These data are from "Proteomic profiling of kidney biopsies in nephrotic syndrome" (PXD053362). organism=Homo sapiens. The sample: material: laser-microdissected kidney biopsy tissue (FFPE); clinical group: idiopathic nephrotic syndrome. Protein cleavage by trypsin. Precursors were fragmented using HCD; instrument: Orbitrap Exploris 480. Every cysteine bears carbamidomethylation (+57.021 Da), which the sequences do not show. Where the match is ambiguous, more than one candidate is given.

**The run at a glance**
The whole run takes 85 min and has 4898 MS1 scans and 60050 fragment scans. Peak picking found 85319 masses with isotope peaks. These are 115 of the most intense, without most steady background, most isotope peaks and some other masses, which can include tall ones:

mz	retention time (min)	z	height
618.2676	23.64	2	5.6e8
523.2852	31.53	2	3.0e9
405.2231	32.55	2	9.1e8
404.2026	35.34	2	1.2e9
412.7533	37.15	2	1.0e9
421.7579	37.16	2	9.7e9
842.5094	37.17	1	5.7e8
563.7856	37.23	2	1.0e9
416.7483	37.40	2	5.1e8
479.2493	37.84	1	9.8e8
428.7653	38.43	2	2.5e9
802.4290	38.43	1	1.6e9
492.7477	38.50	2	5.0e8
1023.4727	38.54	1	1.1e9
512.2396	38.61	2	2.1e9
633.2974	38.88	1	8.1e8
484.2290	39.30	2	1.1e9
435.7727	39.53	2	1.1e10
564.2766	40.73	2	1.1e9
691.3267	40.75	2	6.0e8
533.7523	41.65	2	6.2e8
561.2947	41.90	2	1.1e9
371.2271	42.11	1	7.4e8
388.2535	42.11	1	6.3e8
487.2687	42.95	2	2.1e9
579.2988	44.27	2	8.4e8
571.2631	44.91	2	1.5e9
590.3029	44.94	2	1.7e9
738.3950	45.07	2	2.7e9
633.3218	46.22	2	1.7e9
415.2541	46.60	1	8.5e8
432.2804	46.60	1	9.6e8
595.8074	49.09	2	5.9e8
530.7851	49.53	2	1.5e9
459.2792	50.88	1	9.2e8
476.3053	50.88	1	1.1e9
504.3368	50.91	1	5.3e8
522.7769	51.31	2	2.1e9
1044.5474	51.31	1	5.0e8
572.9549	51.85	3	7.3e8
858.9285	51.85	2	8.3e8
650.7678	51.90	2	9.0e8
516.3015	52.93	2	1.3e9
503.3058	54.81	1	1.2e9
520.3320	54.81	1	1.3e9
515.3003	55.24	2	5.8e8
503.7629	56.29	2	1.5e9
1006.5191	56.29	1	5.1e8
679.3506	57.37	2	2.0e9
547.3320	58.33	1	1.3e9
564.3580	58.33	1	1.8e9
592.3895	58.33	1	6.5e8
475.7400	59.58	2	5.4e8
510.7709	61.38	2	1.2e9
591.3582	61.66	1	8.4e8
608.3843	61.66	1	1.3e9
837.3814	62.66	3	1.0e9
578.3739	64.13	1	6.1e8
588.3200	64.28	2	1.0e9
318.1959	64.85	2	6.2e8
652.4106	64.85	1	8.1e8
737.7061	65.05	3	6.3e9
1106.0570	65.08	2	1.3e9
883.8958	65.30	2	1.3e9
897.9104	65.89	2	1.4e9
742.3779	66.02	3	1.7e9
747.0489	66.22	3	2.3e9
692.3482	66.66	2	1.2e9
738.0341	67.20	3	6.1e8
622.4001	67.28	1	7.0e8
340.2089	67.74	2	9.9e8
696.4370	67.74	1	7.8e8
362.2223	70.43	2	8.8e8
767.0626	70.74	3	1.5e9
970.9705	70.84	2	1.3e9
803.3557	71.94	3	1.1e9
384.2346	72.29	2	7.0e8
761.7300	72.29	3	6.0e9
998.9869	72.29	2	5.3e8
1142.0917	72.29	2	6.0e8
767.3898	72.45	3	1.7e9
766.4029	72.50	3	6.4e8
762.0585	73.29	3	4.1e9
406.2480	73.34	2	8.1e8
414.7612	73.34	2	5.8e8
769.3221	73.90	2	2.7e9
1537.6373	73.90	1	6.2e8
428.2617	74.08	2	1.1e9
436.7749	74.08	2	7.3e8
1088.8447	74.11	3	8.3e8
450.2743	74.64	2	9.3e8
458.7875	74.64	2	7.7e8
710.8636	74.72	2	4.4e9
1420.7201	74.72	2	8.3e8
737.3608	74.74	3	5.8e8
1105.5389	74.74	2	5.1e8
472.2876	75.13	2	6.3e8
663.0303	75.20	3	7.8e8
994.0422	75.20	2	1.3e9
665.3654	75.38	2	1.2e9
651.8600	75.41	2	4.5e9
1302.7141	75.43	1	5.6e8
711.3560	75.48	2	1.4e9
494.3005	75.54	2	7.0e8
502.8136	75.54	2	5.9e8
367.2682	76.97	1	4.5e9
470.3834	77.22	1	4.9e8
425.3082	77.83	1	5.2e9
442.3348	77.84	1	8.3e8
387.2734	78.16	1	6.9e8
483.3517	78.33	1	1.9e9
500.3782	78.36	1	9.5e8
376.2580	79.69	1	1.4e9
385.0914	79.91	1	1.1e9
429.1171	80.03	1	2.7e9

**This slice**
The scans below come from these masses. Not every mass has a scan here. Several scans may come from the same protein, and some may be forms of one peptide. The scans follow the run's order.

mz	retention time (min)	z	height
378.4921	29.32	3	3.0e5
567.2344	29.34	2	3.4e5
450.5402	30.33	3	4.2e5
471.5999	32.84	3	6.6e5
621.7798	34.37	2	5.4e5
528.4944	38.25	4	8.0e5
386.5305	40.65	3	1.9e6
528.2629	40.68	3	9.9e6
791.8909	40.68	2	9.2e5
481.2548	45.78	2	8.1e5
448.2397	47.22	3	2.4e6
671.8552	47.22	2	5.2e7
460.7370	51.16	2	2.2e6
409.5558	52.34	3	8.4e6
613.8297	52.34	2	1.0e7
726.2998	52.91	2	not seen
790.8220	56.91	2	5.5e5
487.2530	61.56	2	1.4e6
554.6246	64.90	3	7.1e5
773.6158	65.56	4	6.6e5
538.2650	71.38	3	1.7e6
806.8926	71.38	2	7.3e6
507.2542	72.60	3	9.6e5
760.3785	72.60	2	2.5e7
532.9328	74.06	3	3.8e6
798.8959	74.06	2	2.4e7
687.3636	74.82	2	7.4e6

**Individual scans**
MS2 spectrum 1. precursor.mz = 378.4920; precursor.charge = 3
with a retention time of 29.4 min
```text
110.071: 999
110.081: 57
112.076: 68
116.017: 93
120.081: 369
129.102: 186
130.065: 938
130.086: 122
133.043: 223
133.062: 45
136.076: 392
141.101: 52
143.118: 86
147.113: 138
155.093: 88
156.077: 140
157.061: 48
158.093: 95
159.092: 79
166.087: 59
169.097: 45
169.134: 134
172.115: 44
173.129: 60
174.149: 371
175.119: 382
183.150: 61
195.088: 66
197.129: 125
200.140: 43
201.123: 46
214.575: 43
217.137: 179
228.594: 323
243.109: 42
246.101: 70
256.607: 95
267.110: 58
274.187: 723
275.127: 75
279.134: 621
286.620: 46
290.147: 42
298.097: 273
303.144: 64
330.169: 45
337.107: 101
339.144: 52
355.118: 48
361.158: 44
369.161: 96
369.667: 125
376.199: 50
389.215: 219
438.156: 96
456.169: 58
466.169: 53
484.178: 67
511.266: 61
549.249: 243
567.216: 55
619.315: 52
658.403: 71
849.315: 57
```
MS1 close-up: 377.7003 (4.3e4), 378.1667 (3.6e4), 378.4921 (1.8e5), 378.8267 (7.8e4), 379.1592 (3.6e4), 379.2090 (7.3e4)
Marked peaks: [(110.071, "H immonium"), (133.043, "C(cam) immonium"), (158.093, "y1-17"), (159.092, "W immonium"), (175.119, "y1"), (274.187, "y2"), (275.127, "y4(2+)"), (298.097, "b2"), (389.215, "y3"), (466.169, "b3-18"), (484.178, "b3"), (549.249, "y4"), (567.216, "b4-18")]
Potential peptides:
#1 HCWTCDVR, 99%
From: Glycine amidinotransferase, mitochondrial (GATM, P50440)

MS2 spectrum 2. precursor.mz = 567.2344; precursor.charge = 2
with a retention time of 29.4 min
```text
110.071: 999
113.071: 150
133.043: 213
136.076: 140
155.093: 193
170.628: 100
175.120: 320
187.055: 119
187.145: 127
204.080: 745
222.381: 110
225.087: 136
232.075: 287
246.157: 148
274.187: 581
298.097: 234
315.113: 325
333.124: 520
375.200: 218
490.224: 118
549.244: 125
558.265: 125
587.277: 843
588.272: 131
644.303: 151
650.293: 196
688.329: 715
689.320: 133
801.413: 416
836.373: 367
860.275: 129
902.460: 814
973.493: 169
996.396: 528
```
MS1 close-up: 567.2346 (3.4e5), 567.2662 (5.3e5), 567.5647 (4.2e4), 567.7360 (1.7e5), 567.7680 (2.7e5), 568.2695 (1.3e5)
The same neutral mass as scan 1, at another charge and at about the same time. Recurring here: that scan's b2, y1, y2 and y4.
Marked peaks: [(110.071, "H immonium"), (133.043, "C(cam) immonium"), (175.120, "y1"), (274.187, "y2"), (298.097, "b2"), (549.244, "y4"), (650.293, "y5"), (836.373, "y6"), (860.275, "b6"), (996.396, "y7")]
Potential peptides:
#1 HCWTCDVR, 99%
From: Glycine amidinotransferase, mitochondrial (GATM, P50440)

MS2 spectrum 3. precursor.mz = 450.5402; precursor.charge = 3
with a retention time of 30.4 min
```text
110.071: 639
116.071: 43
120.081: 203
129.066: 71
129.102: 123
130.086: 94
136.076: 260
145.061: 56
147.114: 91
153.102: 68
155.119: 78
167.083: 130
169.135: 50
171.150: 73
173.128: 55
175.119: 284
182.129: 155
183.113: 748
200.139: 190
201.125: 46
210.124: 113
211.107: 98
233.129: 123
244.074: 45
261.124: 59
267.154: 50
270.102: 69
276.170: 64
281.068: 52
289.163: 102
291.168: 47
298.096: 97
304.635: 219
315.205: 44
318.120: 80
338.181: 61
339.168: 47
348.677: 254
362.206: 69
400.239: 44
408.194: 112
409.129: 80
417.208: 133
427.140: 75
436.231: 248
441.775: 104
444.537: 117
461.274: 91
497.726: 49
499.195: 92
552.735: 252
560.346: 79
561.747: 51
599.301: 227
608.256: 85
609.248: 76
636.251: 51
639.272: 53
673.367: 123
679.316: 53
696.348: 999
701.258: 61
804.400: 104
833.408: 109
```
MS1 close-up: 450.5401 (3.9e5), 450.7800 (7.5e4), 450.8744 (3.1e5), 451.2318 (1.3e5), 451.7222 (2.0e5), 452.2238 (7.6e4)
Marked peaks: [(110.071, "H immonium"), (120.081, "F immonium"), (136.076, "Y immonium"), (175.119, "y1"), (200.139, "a2"), (210.124, "b2-18"), (211.107, "b2-17"), (233.129, "internal-PY-28"), (261.124, "internal-PY"), (270.102, "internal-CH-28"), (289.163, "y2"), (298.096, "internal-CH"), (339.168, "b3-18"), (348.677, "y5(2+)"), (408.194, "internal-PYF"), (409.129, "internal-ECH-18"), (417.208, "y6(2+)"), (427.140, "internal-ECH"), (436.231, "y3"), (444.537, "parent-18(3+)"), (499.195, "b4-18"), (552.735, "y8-18(2+)"), (561.747, "y8(2+)"), (599.301, "y4"), (636.251, "b5-18"), (679.316, "y5-17"), (696.348, "y5"), (833.408, "y6")]
Potential peptides:
#1 QVECHPYFNR, 99%
From: Aldo-keto reductase family 1 member C3 (AKR1C3, P42330)

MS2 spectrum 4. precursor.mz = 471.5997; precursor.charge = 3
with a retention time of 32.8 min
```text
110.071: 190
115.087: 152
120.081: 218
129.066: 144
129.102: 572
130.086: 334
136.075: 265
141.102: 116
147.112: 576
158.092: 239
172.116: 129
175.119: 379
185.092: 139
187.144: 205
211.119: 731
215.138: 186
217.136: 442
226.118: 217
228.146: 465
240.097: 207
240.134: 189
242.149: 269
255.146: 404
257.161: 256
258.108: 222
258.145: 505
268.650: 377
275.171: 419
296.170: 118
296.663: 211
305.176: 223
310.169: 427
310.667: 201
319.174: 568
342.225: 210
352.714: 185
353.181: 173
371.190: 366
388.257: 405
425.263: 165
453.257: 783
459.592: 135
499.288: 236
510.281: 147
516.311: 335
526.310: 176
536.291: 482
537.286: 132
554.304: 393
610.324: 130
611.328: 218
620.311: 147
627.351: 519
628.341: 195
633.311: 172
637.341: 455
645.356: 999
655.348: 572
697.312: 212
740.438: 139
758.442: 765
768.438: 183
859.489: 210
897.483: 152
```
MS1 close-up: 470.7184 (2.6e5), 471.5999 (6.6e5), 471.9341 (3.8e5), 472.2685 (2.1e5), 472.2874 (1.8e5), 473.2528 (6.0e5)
Marked peaks: [(158.092, "a2"), (175.119, "y1"), (240.097, "b3-17"), (255.146, "b5-17(2+)"), (319.174, "b6-18(2+)"), (353.181, "b4-17"), (499.288, "y4-17"), (516.311, "y4"), (526.310, "b5"), (611.328, "b11-17(2+)"), (627.351, "y5-18"), (637.341, "b6-18"), (645.356, "y5"), (655.348, "b6"), (740.438, "y6-18"), (758.442, "y6"), (768.438, "b7"), (897.483, "b8")]
Potential peptides:
#1 NAALRELEDLLR, 55%
#2 NAALREELDLLR, 20%

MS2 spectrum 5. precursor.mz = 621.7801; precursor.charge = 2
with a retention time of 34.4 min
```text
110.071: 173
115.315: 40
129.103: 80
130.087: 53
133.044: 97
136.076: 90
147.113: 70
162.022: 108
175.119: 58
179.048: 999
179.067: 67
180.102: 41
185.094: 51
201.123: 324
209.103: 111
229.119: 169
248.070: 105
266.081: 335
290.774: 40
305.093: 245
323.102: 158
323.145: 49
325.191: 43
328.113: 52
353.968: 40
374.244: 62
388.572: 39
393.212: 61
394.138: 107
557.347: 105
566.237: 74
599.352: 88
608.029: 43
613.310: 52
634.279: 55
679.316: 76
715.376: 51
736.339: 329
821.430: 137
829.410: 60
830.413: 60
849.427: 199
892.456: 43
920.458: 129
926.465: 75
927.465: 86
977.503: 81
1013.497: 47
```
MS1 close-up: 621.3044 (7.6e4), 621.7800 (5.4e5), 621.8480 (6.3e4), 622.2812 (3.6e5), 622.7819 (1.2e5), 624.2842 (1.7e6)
Marked peaks: [(110.071, "H immonium"), (133.044, "C(cam) immonium"), (179.048, "y1"), (201.123, "internal-DL-28"), (209.103, "b2"), (229.119, "internal-DL"), (248.070, "y2-18"), (266.081, "y2"), (305.093, "y3-18"), (323.102, "y3"), (323.145, "b3"), (394.138, "y4"), (566.237, "b5"), (679.316, "b6"), (736.339, "b7"), (821.430, "a8"), (849.427, "b8"), (920.458, "b9")]
Potential peptides:
#1 AHNQDLGLAGSC, 99%
From: Collagen alpha-2(IV) chain (COL4A2, P08572) (or a close relative)

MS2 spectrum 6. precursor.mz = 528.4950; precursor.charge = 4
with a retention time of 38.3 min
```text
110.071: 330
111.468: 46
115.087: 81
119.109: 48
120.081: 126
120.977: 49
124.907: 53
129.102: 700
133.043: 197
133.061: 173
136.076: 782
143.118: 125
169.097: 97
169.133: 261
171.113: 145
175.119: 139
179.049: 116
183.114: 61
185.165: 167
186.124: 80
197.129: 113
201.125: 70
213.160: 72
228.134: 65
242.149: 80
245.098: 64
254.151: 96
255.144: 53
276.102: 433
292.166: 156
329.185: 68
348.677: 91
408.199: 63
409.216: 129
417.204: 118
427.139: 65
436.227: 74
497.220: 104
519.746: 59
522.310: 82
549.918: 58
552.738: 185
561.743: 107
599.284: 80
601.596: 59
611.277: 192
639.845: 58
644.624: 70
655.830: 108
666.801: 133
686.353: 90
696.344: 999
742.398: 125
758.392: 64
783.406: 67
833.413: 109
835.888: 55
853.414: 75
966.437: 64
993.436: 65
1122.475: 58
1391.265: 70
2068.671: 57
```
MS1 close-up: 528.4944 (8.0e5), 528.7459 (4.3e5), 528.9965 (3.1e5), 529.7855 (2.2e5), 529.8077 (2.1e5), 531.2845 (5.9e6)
Against scan 3, this peptide measures about 761.35 Da heavier. Shared peaks include that scan's y1, y3, y5, y5(2+), y6, y6(2+) and y8(2+).
Marked peaks: [(110.071, "H immonium"), (120.081, "F immonium"), (133.043, "C(cam) immonium"), (136.076, "Y immonium"), (169.133, "internal-PV-28"), (175.119, "y1"), (197.129, "internal-PV"), (228.134, "internal-QV"), (292.166, "b2"), (348.677, "y5(2+)"), (417.204, "y6(2+)"), (427.139, "internal-ECH"), (436.227, "y3"), (497.220, "y7(2+)"), (552.738, "y8-18(2+)"), (561.743, "y8(2+)"), (611.277, "y9(2+)"), (666.801, "y10-17(2+)"), (696.344, "y5"), (833.413, "y6"), (993.436, "y7"), (1122.475, "y8")]
Potential peptides:
#1 YKPVCNQVECHPYFNR, 99%
From: Aldo-keto reductase family 1 member C3 (AKR1C3, P42330)

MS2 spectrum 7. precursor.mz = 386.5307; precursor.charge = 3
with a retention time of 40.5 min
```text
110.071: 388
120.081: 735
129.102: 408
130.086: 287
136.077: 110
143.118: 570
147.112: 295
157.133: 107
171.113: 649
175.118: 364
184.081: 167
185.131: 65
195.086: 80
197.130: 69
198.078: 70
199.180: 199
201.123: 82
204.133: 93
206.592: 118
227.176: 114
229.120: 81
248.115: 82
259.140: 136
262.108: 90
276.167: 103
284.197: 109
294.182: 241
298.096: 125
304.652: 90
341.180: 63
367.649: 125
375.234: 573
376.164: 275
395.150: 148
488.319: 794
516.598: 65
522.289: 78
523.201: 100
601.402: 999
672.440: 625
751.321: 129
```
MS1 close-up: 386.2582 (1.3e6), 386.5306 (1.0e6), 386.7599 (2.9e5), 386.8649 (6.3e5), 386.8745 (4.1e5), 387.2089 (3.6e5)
Marked peaks: [(110.071, "H immonium"), (120.081, "F immonium"), (129.102, "y1-18"), (130.086, "y1-17"), (147.112, "y1"), (198.078, "b3(2+)"), (204.133, "y3(2+)"), (262.108, "b4(2+)"), (294.182, "y2"), (367.649, "b6-17(2+)"), (376.164, "b6(2+)"), (395.150, "b3"), (522.289, "y4"), (523.201, "b4"), (751.321, "b6")]
Potential peptides:
#1 PCHQIDLFK, 99%
From: Glycine amidinotransferase, mitochondrial (GATM, P50440)

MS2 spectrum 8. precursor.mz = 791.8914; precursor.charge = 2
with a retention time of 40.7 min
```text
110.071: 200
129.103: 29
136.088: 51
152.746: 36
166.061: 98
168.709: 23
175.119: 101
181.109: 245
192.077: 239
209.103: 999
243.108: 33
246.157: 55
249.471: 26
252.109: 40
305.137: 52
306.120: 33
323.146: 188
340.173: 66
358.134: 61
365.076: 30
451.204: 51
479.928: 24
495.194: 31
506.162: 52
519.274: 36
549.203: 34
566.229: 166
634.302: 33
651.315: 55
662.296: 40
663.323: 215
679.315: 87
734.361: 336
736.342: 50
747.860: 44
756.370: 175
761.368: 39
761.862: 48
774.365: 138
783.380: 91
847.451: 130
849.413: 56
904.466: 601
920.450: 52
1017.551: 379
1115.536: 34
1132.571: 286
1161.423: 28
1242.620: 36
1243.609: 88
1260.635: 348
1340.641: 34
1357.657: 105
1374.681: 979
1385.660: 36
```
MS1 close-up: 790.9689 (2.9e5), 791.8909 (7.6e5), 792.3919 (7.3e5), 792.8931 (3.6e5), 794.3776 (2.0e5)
Compared with scan 5, the neutral mass is about 340.22 Da heavier. The peaks in common include that scan's b2, b3, b5, b6, b7, b8 and b9. Shifted by that mass: that scan's y1 to 519.274 (y4 here), y3 to 663.323 (y6 here), y4 to 734.361 (y7 here).
Marked peaks: [(110.071, "H immonium"), (175.119, "y1"), (181.109, "a2"), (209.103, "b2"), (243.108, "internal-NQ"), (246.157, "y2"), (252.109, "internal-HN"), (305.137, "b3-18"), (306.120, "b3-17"), (323.146, "b3"), (358.134, "internal-NQD"), (451.204, "b4"), (495.194, "internal-HNQD"), (519.274, "y4"), (549.203, "b5-17"), (566.229, "b5"), (662.296, "b6-17"), (663.323, "y6"), (679.315, "b6"), (734.361, "y7"), (736.342, "b7"), (747.860, "y14-17(2+)"), (756.370, "y14(2+)"), (783.380, "parent-17(2+)"), (847.451, "y8"), (849.413, "b8"), (904.466, "y9"), (920.450, "b9"), (1017.551, "y10"), (1132.571, "y11"), (1242.620, "y12-18"), (1243.609, "y12-17"), (1260.635, "y12"), (1357.657, "y13-17"), (1374.681, "y13")]
Potential peptides:
#1 AHNQDLGLAGSCLAR, 99%
From: Collagen alpha-2(IV) chain (COL4A2, P08572)

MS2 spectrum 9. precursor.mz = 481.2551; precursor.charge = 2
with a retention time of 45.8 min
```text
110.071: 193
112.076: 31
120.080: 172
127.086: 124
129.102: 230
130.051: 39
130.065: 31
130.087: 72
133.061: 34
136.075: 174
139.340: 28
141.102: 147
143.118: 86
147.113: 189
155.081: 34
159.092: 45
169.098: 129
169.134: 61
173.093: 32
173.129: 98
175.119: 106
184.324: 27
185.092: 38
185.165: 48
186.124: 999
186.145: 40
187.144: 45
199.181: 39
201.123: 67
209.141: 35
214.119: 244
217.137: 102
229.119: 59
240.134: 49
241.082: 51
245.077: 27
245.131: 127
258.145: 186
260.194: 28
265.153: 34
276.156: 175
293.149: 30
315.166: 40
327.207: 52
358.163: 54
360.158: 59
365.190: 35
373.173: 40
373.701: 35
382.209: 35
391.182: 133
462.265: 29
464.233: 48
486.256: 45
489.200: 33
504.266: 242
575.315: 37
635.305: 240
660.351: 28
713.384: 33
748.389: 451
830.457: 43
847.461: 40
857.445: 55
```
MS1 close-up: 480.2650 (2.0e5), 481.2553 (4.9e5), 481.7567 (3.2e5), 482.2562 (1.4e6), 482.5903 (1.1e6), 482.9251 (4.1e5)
Marked peaks: [(129.102, "y1-18"), (130.087, "y1-17"), (147.113, "y1"), (186.124, "a2"), (201.123, "internal-LD-28"), (214.119, "b2"), (217.137, "internal-LM-28"), (229.119, "internal-LD"), (245.077, "internal-DE"), (245.131, "internal-LM"), (258.145, "y2-18"), (276.156, "y2"), (327.207, "b3"), (358.163, "internal-LDE"), (360.158, "internal-MLD"), (373.173, "y3-18"), (391.182, "y3"), (486.256, "y4-18"), (489.200, "internal-MLDE"), (504.266, "y4"), (635.305, "y5"), (748.389, "y6"), (847.461, "y7")]
Potential peptides:
#1 NVLMLDEK, 99%
From: Glycine amidinotransferase, mitochondrial (GATM, P50440)

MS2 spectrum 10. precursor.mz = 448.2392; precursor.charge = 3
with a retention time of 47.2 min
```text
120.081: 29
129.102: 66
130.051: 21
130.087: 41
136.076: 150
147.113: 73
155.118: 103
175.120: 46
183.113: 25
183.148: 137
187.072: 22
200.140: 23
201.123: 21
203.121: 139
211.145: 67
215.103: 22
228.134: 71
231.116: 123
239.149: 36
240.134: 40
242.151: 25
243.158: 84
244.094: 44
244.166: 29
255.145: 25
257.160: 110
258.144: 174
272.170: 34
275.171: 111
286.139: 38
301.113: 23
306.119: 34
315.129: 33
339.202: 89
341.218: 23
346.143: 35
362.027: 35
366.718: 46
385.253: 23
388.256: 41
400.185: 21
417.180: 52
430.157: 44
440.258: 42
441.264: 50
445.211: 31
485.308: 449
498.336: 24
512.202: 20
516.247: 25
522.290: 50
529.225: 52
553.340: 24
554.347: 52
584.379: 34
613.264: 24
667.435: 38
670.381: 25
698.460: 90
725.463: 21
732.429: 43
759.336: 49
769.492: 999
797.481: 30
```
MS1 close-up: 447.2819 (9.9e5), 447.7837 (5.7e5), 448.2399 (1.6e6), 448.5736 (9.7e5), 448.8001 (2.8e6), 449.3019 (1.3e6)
Marked peaks: [(129.102, "y1-18"), (130.087, "y1-17"), (147.113, "y1"), (203.121, "a2"), (231.116, "b2"), (243.158, "y4(2+)"), (257.160, "y2-18"), (258.144, "y2-17"), (275.171, "y2"), (286.139, "internal-VDA"), (301.113, "internal-DAN"), (315.129, "internal-ANE"), (339.202, "internal-PIQ"), (346.143, "internal-MVD"), (388.256, "y3"), (400.185, "internal-VDAN"), (417.180, "internal-MVDA"), (430.157, "internal-DANE"), (445.211, "b4"), (485.308, "y4"), (516.247, "b5"), (584.379, "y5"), (613.264, "b6-17"), (759.336, "b7")]
Potential peptides:
#1 VMVDANEVPIQK, 99%
From: Glycine amidinotransferase, mitochondrial (GATM, P50440)

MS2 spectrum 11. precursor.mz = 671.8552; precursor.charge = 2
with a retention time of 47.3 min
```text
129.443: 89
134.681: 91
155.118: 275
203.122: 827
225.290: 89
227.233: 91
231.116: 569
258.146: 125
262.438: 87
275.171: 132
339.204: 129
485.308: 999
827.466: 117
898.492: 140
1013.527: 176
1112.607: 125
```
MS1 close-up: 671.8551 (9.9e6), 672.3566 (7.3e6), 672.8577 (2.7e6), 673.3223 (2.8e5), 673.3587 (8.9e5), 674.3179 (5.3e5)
The same neutral mass as scan 10, in a different charge state and at about the same time. Recurring here: scan 10's b2, y2 and y4.
Marked peaks: [(203.122, "a2"), (231.116, "b2"), (258.146, "y2-17"), (275.171, "y2"), (339.204, "internal-PIQ"), (485.308, "y4"), (827.466, "y7"), (898.492, "y8"), (1013.527, "y9"), (1112.607, "y10")]
Potential peptides:
#1 VMVDANEVPIQK, 99%
From: Glycine amidinotransferase, mitochondrial (GATM, P50440)

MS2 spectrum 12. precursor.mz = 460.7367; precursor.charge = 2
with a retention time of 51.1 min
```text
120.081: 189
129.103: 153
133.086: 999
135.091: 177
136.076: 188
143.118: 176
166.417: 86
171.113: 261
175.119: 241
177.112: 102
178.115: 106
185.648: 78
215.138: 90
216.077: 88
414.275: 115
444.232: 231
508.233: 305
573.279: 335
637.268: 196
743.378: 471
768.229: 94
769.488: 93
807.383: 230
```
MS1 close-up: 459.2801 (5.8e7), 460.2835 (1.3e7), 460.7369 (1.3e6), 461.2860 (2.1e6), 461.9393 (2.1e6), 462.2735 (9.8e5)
Marked peaks: [(143.118, "a2"), (171.113, "b2"), (175.119, "y1"), (444.232, "y3-64"), (508.233, "y3"), (573.279, "y4-64"), (637.268, "y4"), (743.378, "y6-64"), (807.383, "y6")]
Potential peptides:
#1 LGIEWM(ox)R, 80%
#2 LGIEW(ox)MR, 15%
From: Glycine amidinotransferase, mitochondrial (GATM, P50440)

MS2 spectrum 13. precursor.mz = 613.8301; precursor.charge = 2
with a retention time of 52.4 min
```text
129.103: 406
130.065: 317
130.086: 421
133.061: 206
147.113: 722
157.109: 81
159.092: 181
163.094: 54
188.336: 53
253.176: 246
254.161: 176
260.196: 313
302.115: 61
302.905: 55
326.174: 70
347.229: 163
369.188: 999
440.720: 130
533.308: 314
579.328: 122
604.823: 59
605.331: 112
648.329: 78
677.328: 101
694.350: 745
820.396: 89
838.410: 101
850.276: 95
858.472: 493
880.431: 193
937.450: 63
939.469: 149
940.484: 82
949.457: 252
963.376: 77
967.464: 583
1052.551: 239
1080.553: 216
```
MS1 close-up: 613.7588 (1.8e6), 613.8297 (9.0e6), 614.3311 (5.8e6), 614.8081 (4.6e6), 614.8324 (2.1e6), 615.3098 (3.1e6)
Marked peaks: [(129.103, "y1-18"), (130.086, "y1-17"), (147.113, "y1"), (159.092, "W immonium"), (254.161, "b2"), (260.196, "y2"), (302.115, "internal-DW"), (326.174, "internal-DPI"), (347.229, "y3"), (369.188, "b3"), (440.720, "b7(2+)"), (533.308, "y4"), (579.328, "b5"), (604.823, "parent-18(2+)"), (648.329, "y5"), (677.328, "b6-17"), (694.350, "b6"), (858.472, "y7"), (880.431, "b7"), (939.469, "a8"), (949.457, "b8-18"), (967.464, "b8"), (1052.551, "y9-18"), (1080.553, "b9")]
Potential peptides:
#1 RPDPIDWSLK, 99%
From: Glycine amidinotransferase, mitochondrial (GATM, P50440)

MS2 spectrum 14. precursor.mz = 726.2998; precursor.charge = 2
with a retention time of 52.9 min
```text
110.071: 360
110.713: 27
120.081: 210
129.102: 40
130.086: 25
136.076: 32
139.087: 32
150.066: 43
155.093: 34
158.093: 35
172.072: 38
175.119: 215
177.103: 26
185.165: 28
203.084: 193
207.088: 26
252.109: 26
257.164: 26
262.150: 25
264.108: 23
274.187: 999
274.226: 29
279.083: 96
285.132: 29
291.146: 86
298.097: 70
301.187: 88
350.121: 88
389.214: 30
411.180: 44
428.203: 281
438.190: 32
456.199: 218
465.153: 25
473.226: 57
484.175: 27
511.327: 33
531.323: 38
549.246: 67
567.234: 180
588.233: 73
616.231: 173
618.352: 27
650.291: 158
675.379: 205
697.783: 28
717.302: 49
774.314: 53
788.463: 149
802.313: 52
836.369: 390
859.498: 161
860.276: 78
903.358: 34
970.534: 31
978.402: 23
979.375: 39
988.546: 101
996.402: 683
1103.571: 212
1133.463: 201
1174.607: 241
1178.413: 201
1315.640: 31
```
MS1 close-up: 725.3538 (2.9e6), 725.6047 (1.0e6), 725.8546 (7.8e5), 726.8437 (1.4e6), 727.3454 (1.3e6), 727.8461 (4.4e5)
Against scan 2, the neutral mass is about 318.13 Da heavier. The peaks in common include scan 2's y1, y2, y4, y5, y6 and y7. Shifted by that mass: scan 2's b2 to 616.231 (b6 here), b6 to 1178.413 (b10 here).
Marked peaks: [(110.071, "H immonium"), (120.081, "F immonium"), (158.093, "y1-17"), (172.072, "b3"), (175.119, "y1"), (257.164, "y2-17"), (274.187, "y2"), (285.132, "internal-FH"), (298.097, "internal-HC"), (389.214, "y3"), (428.203, "a5"), (438.190, "b5-18"), (456.199, "b5"), (484.175, "internal-HCW"), (549.246, "y4"), (567.234, "y8(2+)"), (588.233, "a6"), (616.231, "b6"), (650.291, "y5"), (697.783, "y11(2+)"), (717.302, "parent-18(2+)"), (774.314, "a7"), (802.313, "b7"), (836.369, "y6"), (903.358, "b8"), (978.402, "y7-18"), (979.375, "y7-17"), (996.402, "y7"), (1133.463, "y8"), (1178.413, "b10")]
Potential peptides:
#1 GGGFHCWTCDVR, 99%
From: Glycine amidinotransferase, mitochondrial (GATM, P50440)

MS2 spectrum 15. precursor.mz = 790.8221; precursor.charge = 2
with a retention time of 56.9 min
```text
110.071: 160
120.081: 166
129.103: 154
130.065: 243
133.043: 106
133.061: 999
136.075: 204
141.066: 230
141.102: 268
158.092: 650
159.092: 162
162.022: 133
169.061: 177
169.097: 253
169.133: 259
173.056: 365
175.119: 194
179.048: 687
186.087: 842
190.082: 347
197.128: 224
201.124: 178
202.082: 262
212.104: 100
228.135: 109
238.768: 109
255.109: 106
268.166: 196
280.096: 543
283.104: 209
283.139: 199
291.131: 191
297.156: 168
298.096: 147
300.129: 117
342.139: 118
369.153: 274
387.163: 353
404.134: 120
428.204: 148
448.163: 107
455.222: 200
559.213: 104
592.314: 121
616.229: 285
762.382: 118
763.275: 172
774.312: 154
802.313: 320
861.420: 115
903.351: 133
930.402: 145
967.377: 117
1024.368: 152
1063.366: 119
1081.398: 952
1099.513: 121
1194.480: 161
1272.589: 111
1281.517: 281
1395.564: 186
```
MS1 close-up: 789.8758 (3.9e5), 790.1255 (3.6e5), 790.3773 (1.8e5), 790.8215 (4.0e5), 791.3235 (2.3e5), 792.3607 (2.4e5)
Marked peaks: [(110.071, "H immonium"), (120.081, "F immonium"), (133.043, "C(cam) immonium"), (158.092, "a2"), (159.092, "W immonium"), (169.061, "b2-17"), (179.048, "y1"), (186.087, "b2"), (201.124, "internal-SL"), (202.082, "internal-NS"), (228.135, "internal-LGG"), (280.096, "y2"), (283.104, "b3-17"), (298.096, "internal-HC"), (300.129, "b3"), (369.153, "b4-18"), (387.163, "b4"), (448.163, "y3-18"), (1024.368, "y8"), (1081.398, "y9"), (1194.480, "y10"), (1281.517, "y11"), (1395.564, "y12")]
Potential peptides:
#1 NANSLGGGFHCWTC, 99%
From: Glycine amidinotransferase, mitochondrial (GATM, P50440)

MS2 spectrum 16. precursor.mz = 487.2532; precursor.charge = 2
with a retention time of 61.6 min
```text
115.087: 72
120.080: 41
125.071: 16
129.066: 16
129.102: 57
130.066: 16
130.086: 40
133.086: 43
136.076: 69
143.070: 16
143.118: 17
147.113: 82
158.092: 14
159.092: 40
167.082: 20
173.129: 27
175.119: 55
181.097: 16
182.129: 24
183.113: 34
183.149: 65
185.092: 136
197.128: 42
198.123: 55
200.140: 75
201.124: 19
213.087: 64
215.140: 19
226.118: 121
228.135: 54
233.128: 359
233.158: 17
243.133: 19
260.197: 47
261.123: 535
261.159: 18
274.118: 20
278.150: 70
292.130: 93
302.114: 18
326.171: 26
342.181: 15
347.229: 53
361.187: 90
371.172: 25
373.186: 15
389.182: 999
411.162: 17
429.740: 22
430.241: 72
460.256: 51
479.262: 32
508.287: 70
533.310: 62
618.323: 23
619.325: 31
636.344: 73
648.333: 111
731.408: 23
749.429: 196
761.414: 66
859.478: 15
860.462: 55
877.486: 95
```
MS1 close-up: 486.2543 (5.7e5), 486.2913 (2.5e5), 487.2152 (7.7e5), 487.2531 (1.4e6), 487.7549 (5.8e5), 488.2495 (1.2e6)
Compared with scan 13, the neutral mass is about 253.15 Da lighter. Recurring here: scan 13's y1, y2, y3, y4 and y5. Moved by the same mass: that scan's b5 to 326.171 (b3 here).
Marked peaks: [(129.102, "y1-18"), (130.086, "y1-17"), (147.113, "y1"), (159.092, "W immonium"), (185.092, "a2"), (213.087, "b2"), (260.197, "y2"), (326.171, "b3"), (347.229, "y3"), (429.740, "y7(2+)"), (533.310, "y4"), (648.333, "y5"), (761.414, "y6")]
Potential peptides:
#1 DPIDWSLK, 98%
From: Glycine amidinotransferase, mitochondrial (GATM, P50440)

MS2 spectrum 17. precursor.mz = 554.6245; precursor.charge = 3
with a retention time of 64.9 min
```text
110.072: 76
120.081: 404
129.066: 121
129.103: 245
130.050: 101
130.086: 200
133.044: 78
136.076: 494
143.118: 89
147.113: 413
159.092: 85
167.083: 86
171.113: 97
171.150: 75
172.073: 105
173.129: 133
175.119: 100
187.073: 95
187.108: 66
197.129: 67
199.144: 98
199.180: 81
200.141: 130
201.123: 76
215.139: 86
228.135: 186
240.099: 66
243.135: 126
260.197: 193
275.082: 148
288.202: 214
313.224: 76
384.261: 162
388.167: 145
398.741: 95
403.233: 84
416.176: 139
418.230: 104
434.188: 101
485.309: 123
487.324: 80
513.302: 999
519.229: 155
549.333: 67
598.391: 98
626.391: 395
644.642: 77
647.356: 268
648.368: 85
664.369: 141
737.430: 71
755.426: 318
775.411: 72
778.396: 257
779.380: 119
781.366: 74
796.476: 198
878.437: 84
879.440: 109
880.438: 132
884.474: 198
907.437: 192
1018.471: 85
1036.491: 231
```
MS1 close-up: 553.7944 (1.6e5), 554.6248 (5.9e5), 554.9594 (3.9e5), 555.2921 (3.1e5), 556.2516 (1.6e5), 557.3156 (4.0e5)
Marked peaks: [(129.103, "y1-18"), (130.086, "y1-17"), (133.044, "C(cam) immonium"), (143.118, "internal-AV-28"), (147.113, "y1"), (171.113, "internal-AV"), (197.129, "b2-17"), (200.141, "internal-NI-28"), (215.139, "internal-EI-28"), (228.135, "internal-NI"), (243.135, "internal-EI"), (260.197, "y2"), (275.082, "internal-CN"), (313.224, "b3"), (384.261, "b4"), (388.167, "internal-CNI"), (485.309, "a5"), (487.324, "y4"), (513.302, "b5"), (598.391, "a6"), (626.391, "b6"), (647.356, "y5"), (755.426, "b7"), (778.396, "y6"), (884.474, "b8"), (907.437, "y7"), (1018.471, "y8-18"), (1036.491, "y8")]
Potential peptides:
#1 K(me)AVAEIEEMCNILK, 90%
From: Glycine amidinotransferase, mitochondrial (GATM, P50440)

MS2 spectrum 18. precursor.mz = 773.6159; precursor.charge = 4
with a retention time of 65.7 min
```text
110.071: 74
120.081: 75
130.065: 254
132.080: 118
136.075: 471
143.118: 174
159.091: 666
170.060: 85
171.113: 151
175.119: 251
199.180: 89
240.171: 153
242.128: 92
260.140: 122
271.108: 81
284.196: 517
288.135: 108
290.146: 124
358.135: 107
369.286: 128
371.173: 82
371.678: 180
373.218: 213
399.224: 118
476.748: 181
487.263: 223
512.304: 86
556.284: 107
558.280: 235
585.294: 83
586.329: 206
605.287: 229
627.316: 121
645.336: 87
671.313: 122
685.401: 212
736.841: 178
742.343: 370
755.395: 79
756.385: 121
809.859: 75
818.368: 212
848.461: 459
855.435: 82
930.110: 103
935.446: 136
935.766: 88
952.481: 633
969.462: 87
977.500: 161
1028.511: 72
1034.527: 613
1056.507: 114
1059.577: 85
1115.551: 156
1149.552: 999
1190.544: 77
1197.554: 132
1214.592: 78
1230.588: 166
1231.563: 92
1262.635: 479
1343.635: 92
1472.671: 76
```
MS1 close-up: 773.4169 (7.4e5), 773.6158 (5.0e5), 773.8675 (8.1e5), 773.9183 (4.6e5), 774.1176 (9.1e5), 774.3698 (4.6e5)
Marked peaks: [(110.071, "H immonium"), (136.075, "Y immonium"), (159.091, "W immonium"), (175.119, "y1"), (240.171, "internal-PK(me)"), (260.140, "a2"), (288.135, "b2"), (290.146, "y2"), (358.135, "internal-NQD"), (371.173, "b3-18"), (371.678, "y6(2+)"), (476.748, "y8(2+)"), (558.280, "y9(2+)"), (605.287, "y5"), (671.313, "y11-17(2+)"), (736.841, "y12(2+)"), (742.343, "y6"), (809.859, "y13-17(2+)"), (818.368, "y13(2+)"), (855.435, "y7"), (935.446, "y24(3+)"), (952.481, "y8"), (1028.511, "b9"), (1115.551, "y9"), (1197.554, "b11-17"), (1214.592, "b11"), (1230.588, "y10"), (1343.635, "b12"), (1472.671, "y12")]
Potential peptides:
#1 WTTAPK(me)PTMADELYNQDYPIHSVEDR, 65%
#2 WTTAPKPTMAD(me)ELYNQDYPIHSVEDR, 10%
From: Glycine amidinotransferase, mitochondrial (GATM, P50440), if the peptide is right

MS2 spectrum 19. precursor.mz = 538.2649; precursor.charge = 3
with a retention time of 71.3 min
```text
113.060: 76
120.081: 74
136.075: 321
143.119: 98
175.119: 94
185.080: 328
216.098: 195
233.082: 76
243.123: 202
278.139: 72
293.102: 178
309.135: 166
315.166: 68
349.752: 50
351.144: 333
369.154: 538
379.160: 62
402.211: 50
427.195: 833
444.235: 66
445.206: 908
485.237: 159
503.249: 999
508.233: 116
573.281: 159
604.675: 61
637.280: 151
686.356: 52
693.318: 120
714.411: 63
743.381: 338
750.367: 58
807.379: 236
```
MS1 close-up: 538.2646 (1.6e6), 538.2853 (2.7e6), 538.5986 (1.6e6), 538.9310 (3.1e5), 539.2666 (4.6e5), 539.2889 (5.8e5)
Marked peaks: [(136.075, "Y immonium"), (175.119, "y1"), (216.098, "b2"), (315.166, "b3"), (444.235, "y3-64"), (508.233, "y3"), (573.281, "y4-64"), (637.280, "y4"), (693.318, "b6"), (743.381, "y6-64"), (750.367, "y5"), (807.379, "y6")]
Potential peptides:
#1 SQVTNYLGIEWM(ox)R, 99%
From: Glycine amidinotransferase, mitochondrial (GATM, P50440)

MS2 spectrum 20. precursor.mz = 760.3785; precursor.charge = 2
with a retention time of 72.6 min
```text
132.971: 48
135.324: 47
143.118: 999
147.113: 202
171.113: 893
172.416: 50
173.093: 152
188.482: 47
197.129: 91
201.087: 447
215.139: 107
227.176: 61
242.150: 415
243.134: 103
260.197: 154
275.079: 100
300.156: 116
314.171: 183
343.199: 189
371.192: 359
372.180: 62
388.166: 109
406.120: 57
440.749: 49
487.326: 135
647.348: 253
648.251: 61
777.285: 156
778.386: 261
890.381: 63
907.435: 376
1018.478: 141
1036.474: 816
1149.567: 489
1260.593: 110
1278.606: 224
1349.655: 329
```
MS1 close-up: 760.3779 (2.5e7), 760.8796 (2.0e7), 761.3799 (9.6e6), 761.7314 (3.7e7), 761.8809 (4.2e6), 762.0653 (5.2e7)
Relative to scan 17, this peptide measures about 142.11 Da lighter. The peaks in common include scan 17's y1, y2, y4, y5, y6, y7 and y8. Shifted by that mass: that scan's b3 to 171.113 (b2 here), b4 to 242.150 (b3 here), b5 to 371.192 (b4 here).
Marked peaks: [(143.118, "a2"), (147.113, "y1"), (171.113, "b2"), (173.093, "internal-AE-28"), (201.087, "internal-AE"), (215.139, "internal-EI-28"), (227.176, "internal-IL"), (242.150, "b3"), (243.134, "internal-EI"), (260.197, "y2"), (275.079, "internal-CN"), (300.156, "internal-VAE"), (314.171, "internal-AEI"), (343.199, "a4"), (371.192, "b4"), (388.166, "internal-CNI"), (406.120, "internal-MCN"), (487.326, "y4"), (647.348, "y5"), (778.386, "y6"), (907.435, "y7"), (1018.478, "y8-18"), (1036.474, "y8"), (1149.567, "y9"), (1260.593, "y10-18"), (1278.606, "y10"), (1349.655, "y11")]
Potential peptides:
#1 AVAEIEEMCNILK, 99%
From: Glycine amidinotransferase, mitochondrial (GATM, P50440)

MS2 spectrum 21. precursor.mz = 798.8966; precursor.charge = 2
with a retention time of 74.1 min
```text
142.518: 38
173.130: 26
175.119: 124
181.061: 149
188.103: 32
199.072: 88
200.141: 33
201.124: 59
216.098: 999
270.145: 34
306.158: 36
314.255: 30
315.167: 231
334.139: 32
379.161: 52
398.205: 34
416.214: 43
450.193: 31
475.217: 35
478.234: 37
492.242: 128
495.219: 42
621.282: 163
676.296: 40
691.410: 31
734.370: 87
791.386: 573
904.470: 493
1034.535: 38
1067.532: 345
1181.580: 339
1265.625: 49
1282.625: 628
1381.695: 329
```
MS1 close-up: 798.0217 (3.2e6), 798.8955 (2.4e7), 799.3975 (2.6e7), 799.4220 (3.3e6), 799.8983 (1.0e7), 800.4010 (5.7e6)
Compared with scan 19, this peptide measures about 15.99 Da lighter. Recurring here: that scan's b2, b3 and y1. Shifted by that mass: that scan's y3 to 492.242, y4 to 621.282, y5 to 734.370, y6 to 791.386.
Marked peaks: [(173.130, "internal-VT-28"), (175.119, "y1"), (188.103, "a2"), (199.072, "b2-17"), (201.124, "internal-VT"), (216.098, "b2"), (306.158, "y2"), (315.167, "b3"), (379.161, "internal-TNY"), (398.205, "b4-18"), (416.214, "b4"), (475.217, "y3-17"), (492.242, "y3"), (621.282, "y4"), (676.296, "b6-17"), (734.370, "y5"), (791.386, "y6"), (904.470, "y7"), (1067.532, "y8"), (1181.580, "y9"), (1282.625, "y10"), (1381.695, "y11")]
Potential peptides:
#1 SQVTNYLGIEWMR, 99%
From: Glycine amidinotransferase, mitochondrial (GATM, P50440)

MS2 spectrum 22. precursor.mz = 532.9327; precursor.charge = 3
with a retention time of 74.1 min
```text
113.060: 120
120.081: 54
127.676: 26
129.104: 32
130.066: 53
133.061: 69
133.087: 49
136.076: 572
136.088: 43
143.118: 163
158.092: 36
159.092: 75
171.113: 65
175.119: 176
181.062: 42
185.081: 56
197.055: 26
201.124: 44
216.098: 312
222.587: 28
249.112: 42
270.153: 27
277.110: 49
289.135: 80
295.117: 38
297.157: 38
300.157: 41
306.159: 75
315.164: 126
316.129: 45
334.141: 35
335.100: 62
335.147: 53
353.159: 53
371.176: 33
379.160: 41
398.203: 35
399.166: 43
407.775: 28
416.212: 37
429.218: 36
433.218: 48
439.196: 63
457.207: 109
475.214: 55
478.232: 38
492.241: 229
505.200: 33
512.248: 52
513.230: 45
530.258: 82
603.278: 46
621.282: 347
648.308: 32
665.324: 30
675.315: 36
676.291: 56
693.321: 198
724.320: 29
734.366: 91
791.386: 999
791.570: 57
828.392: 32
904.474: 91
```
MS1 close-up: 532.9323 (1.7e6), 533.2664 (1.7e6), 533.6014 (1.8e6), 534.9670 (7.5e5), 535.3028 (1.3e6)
Same neutral mass as scan 21, in a different charge state and at about the same time. Recurring here: scan 21's b4, y1, y2, y3, y4, y5, y6 and y7.
Marked peaks: [(136.076, "Y immonium"), (143.118, "internal-LG-28"), (158.092, "y1-17"), (159.092, "W immonium"), (171.113, "internal-LG"), (175.119, "y1"), (201.124, "internal-VT"), (216.098, "b2"), (289.135, "y2-17"), (297.157, "b3-18"), (300.157, "internal-GIE"), (306.159, "y2"), (315.164, "b3"), (316.129, "internal-EW"), (379.160, "internal-TNY"), (398.203, "b4-18"), (416.212, "b4"), (475.214, "y3-17"), (478.232, "internal-VTNY"), (492.241, "y3"), (512.248, "b5-18"), (513.230, "b5-17"), (530.258, "b5"), (603.278, "y4-18"), (621.282, "y4"), (665.324, "a6"), (675.315, "b6-18"), (676.291, "b6-17"), (693.321, "b6"), (734.366, "y5"), (791.386, "y6"), (904.474, "y7")]
Potential peptides:
#1 SQVTNYLGIEWMR, 99%
From: Glycine amidinotransferase, mitochondrial (GATM, P50440)

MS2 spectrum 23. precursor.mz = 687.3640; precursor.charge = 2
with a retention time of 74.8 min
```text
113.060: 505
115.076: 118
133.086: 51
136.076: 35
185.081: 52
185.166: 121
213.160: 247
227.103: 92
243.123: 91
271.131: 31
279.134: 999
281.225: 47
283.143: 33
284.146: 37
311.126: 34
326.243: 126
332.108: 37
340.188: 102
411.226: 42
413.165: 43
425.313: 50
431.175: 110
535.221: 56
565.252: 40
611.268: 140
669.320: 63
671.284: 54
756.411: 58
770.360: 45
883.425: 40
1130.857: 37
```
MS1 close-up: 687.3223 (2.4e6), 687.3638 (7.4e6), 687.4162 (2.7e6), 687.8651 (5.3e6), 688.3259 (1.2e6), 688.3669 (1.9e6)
Marked peaks: [(136.076, "Y immonium"), (185.166, "a2"), (213.160, "b2"), (227.103, "internal-PE"), (279.134, "y2"), (326.243, "b3"), (332.108, "internal-SED"), (340.188, "internal-PEL"), (425.313, "b4"), (431.175, "internal-VSED"), (756.411, "b7")]
Potential peptides:
#1 VLIVSEDPELPY, 85%
From: Apoptosis-inducing factor 1, mitochondrial (AIFM1, O95831)

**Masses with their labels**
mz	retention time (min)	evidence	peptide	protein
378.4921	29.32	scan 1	HCWTCDVR	GATM
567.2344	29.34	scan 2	HCWTCDVR	GATM
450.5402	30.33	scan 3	QVECHPYFNR	AKR1C3
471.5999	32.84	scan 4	NAALRELEDLLR (uncertain)	-
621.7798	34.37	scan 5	AHNQDLGLAGSC	COL4A2 (or a close relative)
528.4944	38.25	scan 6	YKPVCNQVECHPYFNR	AKR1C3
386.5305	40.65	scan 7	PCHQIDLFK	GATM
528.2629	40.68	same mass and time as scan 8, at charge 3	AHNQDLGLAGSCLAR	COL4A2
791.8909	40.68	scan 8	AHNQDLGLAGSCLAR	COL4A2
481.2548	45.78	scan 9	NVLMLDEK	GATM
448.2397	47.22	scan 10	VMVDANEVPIQK	GATM
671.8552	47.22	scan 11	VMVDANEVPIQK	GATM
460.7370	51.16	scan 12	LGIEWM(ox)R (site uncertain)	GATM
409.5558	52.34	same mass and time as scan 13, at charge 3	RPDPIDWSLK	GATM
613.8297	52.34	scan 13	RPDPIDWSLK	GATM
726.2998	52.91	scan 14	GGGFHCWTCDVR	GATM
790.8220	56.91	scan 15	NANSLGGGFHCWTC	GATM
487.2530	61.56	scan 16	DPIDWSLK	GATM
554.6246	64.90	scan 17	K(me)AVAEIEEMCNILK	GATM
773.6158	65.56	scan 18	WTTAPK(me)PTMADELYNQDYPIHSVEDR (uncertain)	GATM, if the peptide is right
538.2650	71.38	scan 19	SQVTNYLGIEWM(ox)R	GATM
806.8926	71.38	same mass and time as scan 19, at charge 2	SQVTNYLGIEWM(ox)R	GATM
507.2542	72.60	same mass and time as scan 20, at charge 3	AVAEIEEMCNILK	GATM
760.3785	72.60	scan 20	AVAEIEEMCNILK	GATM
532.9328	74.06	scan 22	SQVTNYLGIEWMR	GATM
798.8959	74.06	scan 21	SQVTNYLGIEWMR	GATM
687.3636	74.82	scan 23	VLIVSEDPELPY	AIFM1

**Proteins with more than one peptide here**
- Scans 1, 2, 7, 9, 10, 11, 12, 13, 14, 15, 16, 17, 19, 20, 21 and 22: 12 peptides of Glycine amidinotransferase, mitochondrial (GATM, P50440). These scans cover residues 122-135, 143-152, 270-282, 323-331, 361-368, 370-381 and 397-413 of its 423 residues. Scan 18 may belong here too.
- Scans 3 and 6: 2 peptides of Aldo-keto reductase family 1 member C3 (AKR1C3, P42330). These scans cover residues 184-199 of its 323 residues.
- Scans 5 and 8: 2 peptides of Collagen alpha-2(IV) chain (COL4A2, P08572). These scans cover residues 1526-1540 of its 1712 residues. 1 of the peptides could also come from a close relative.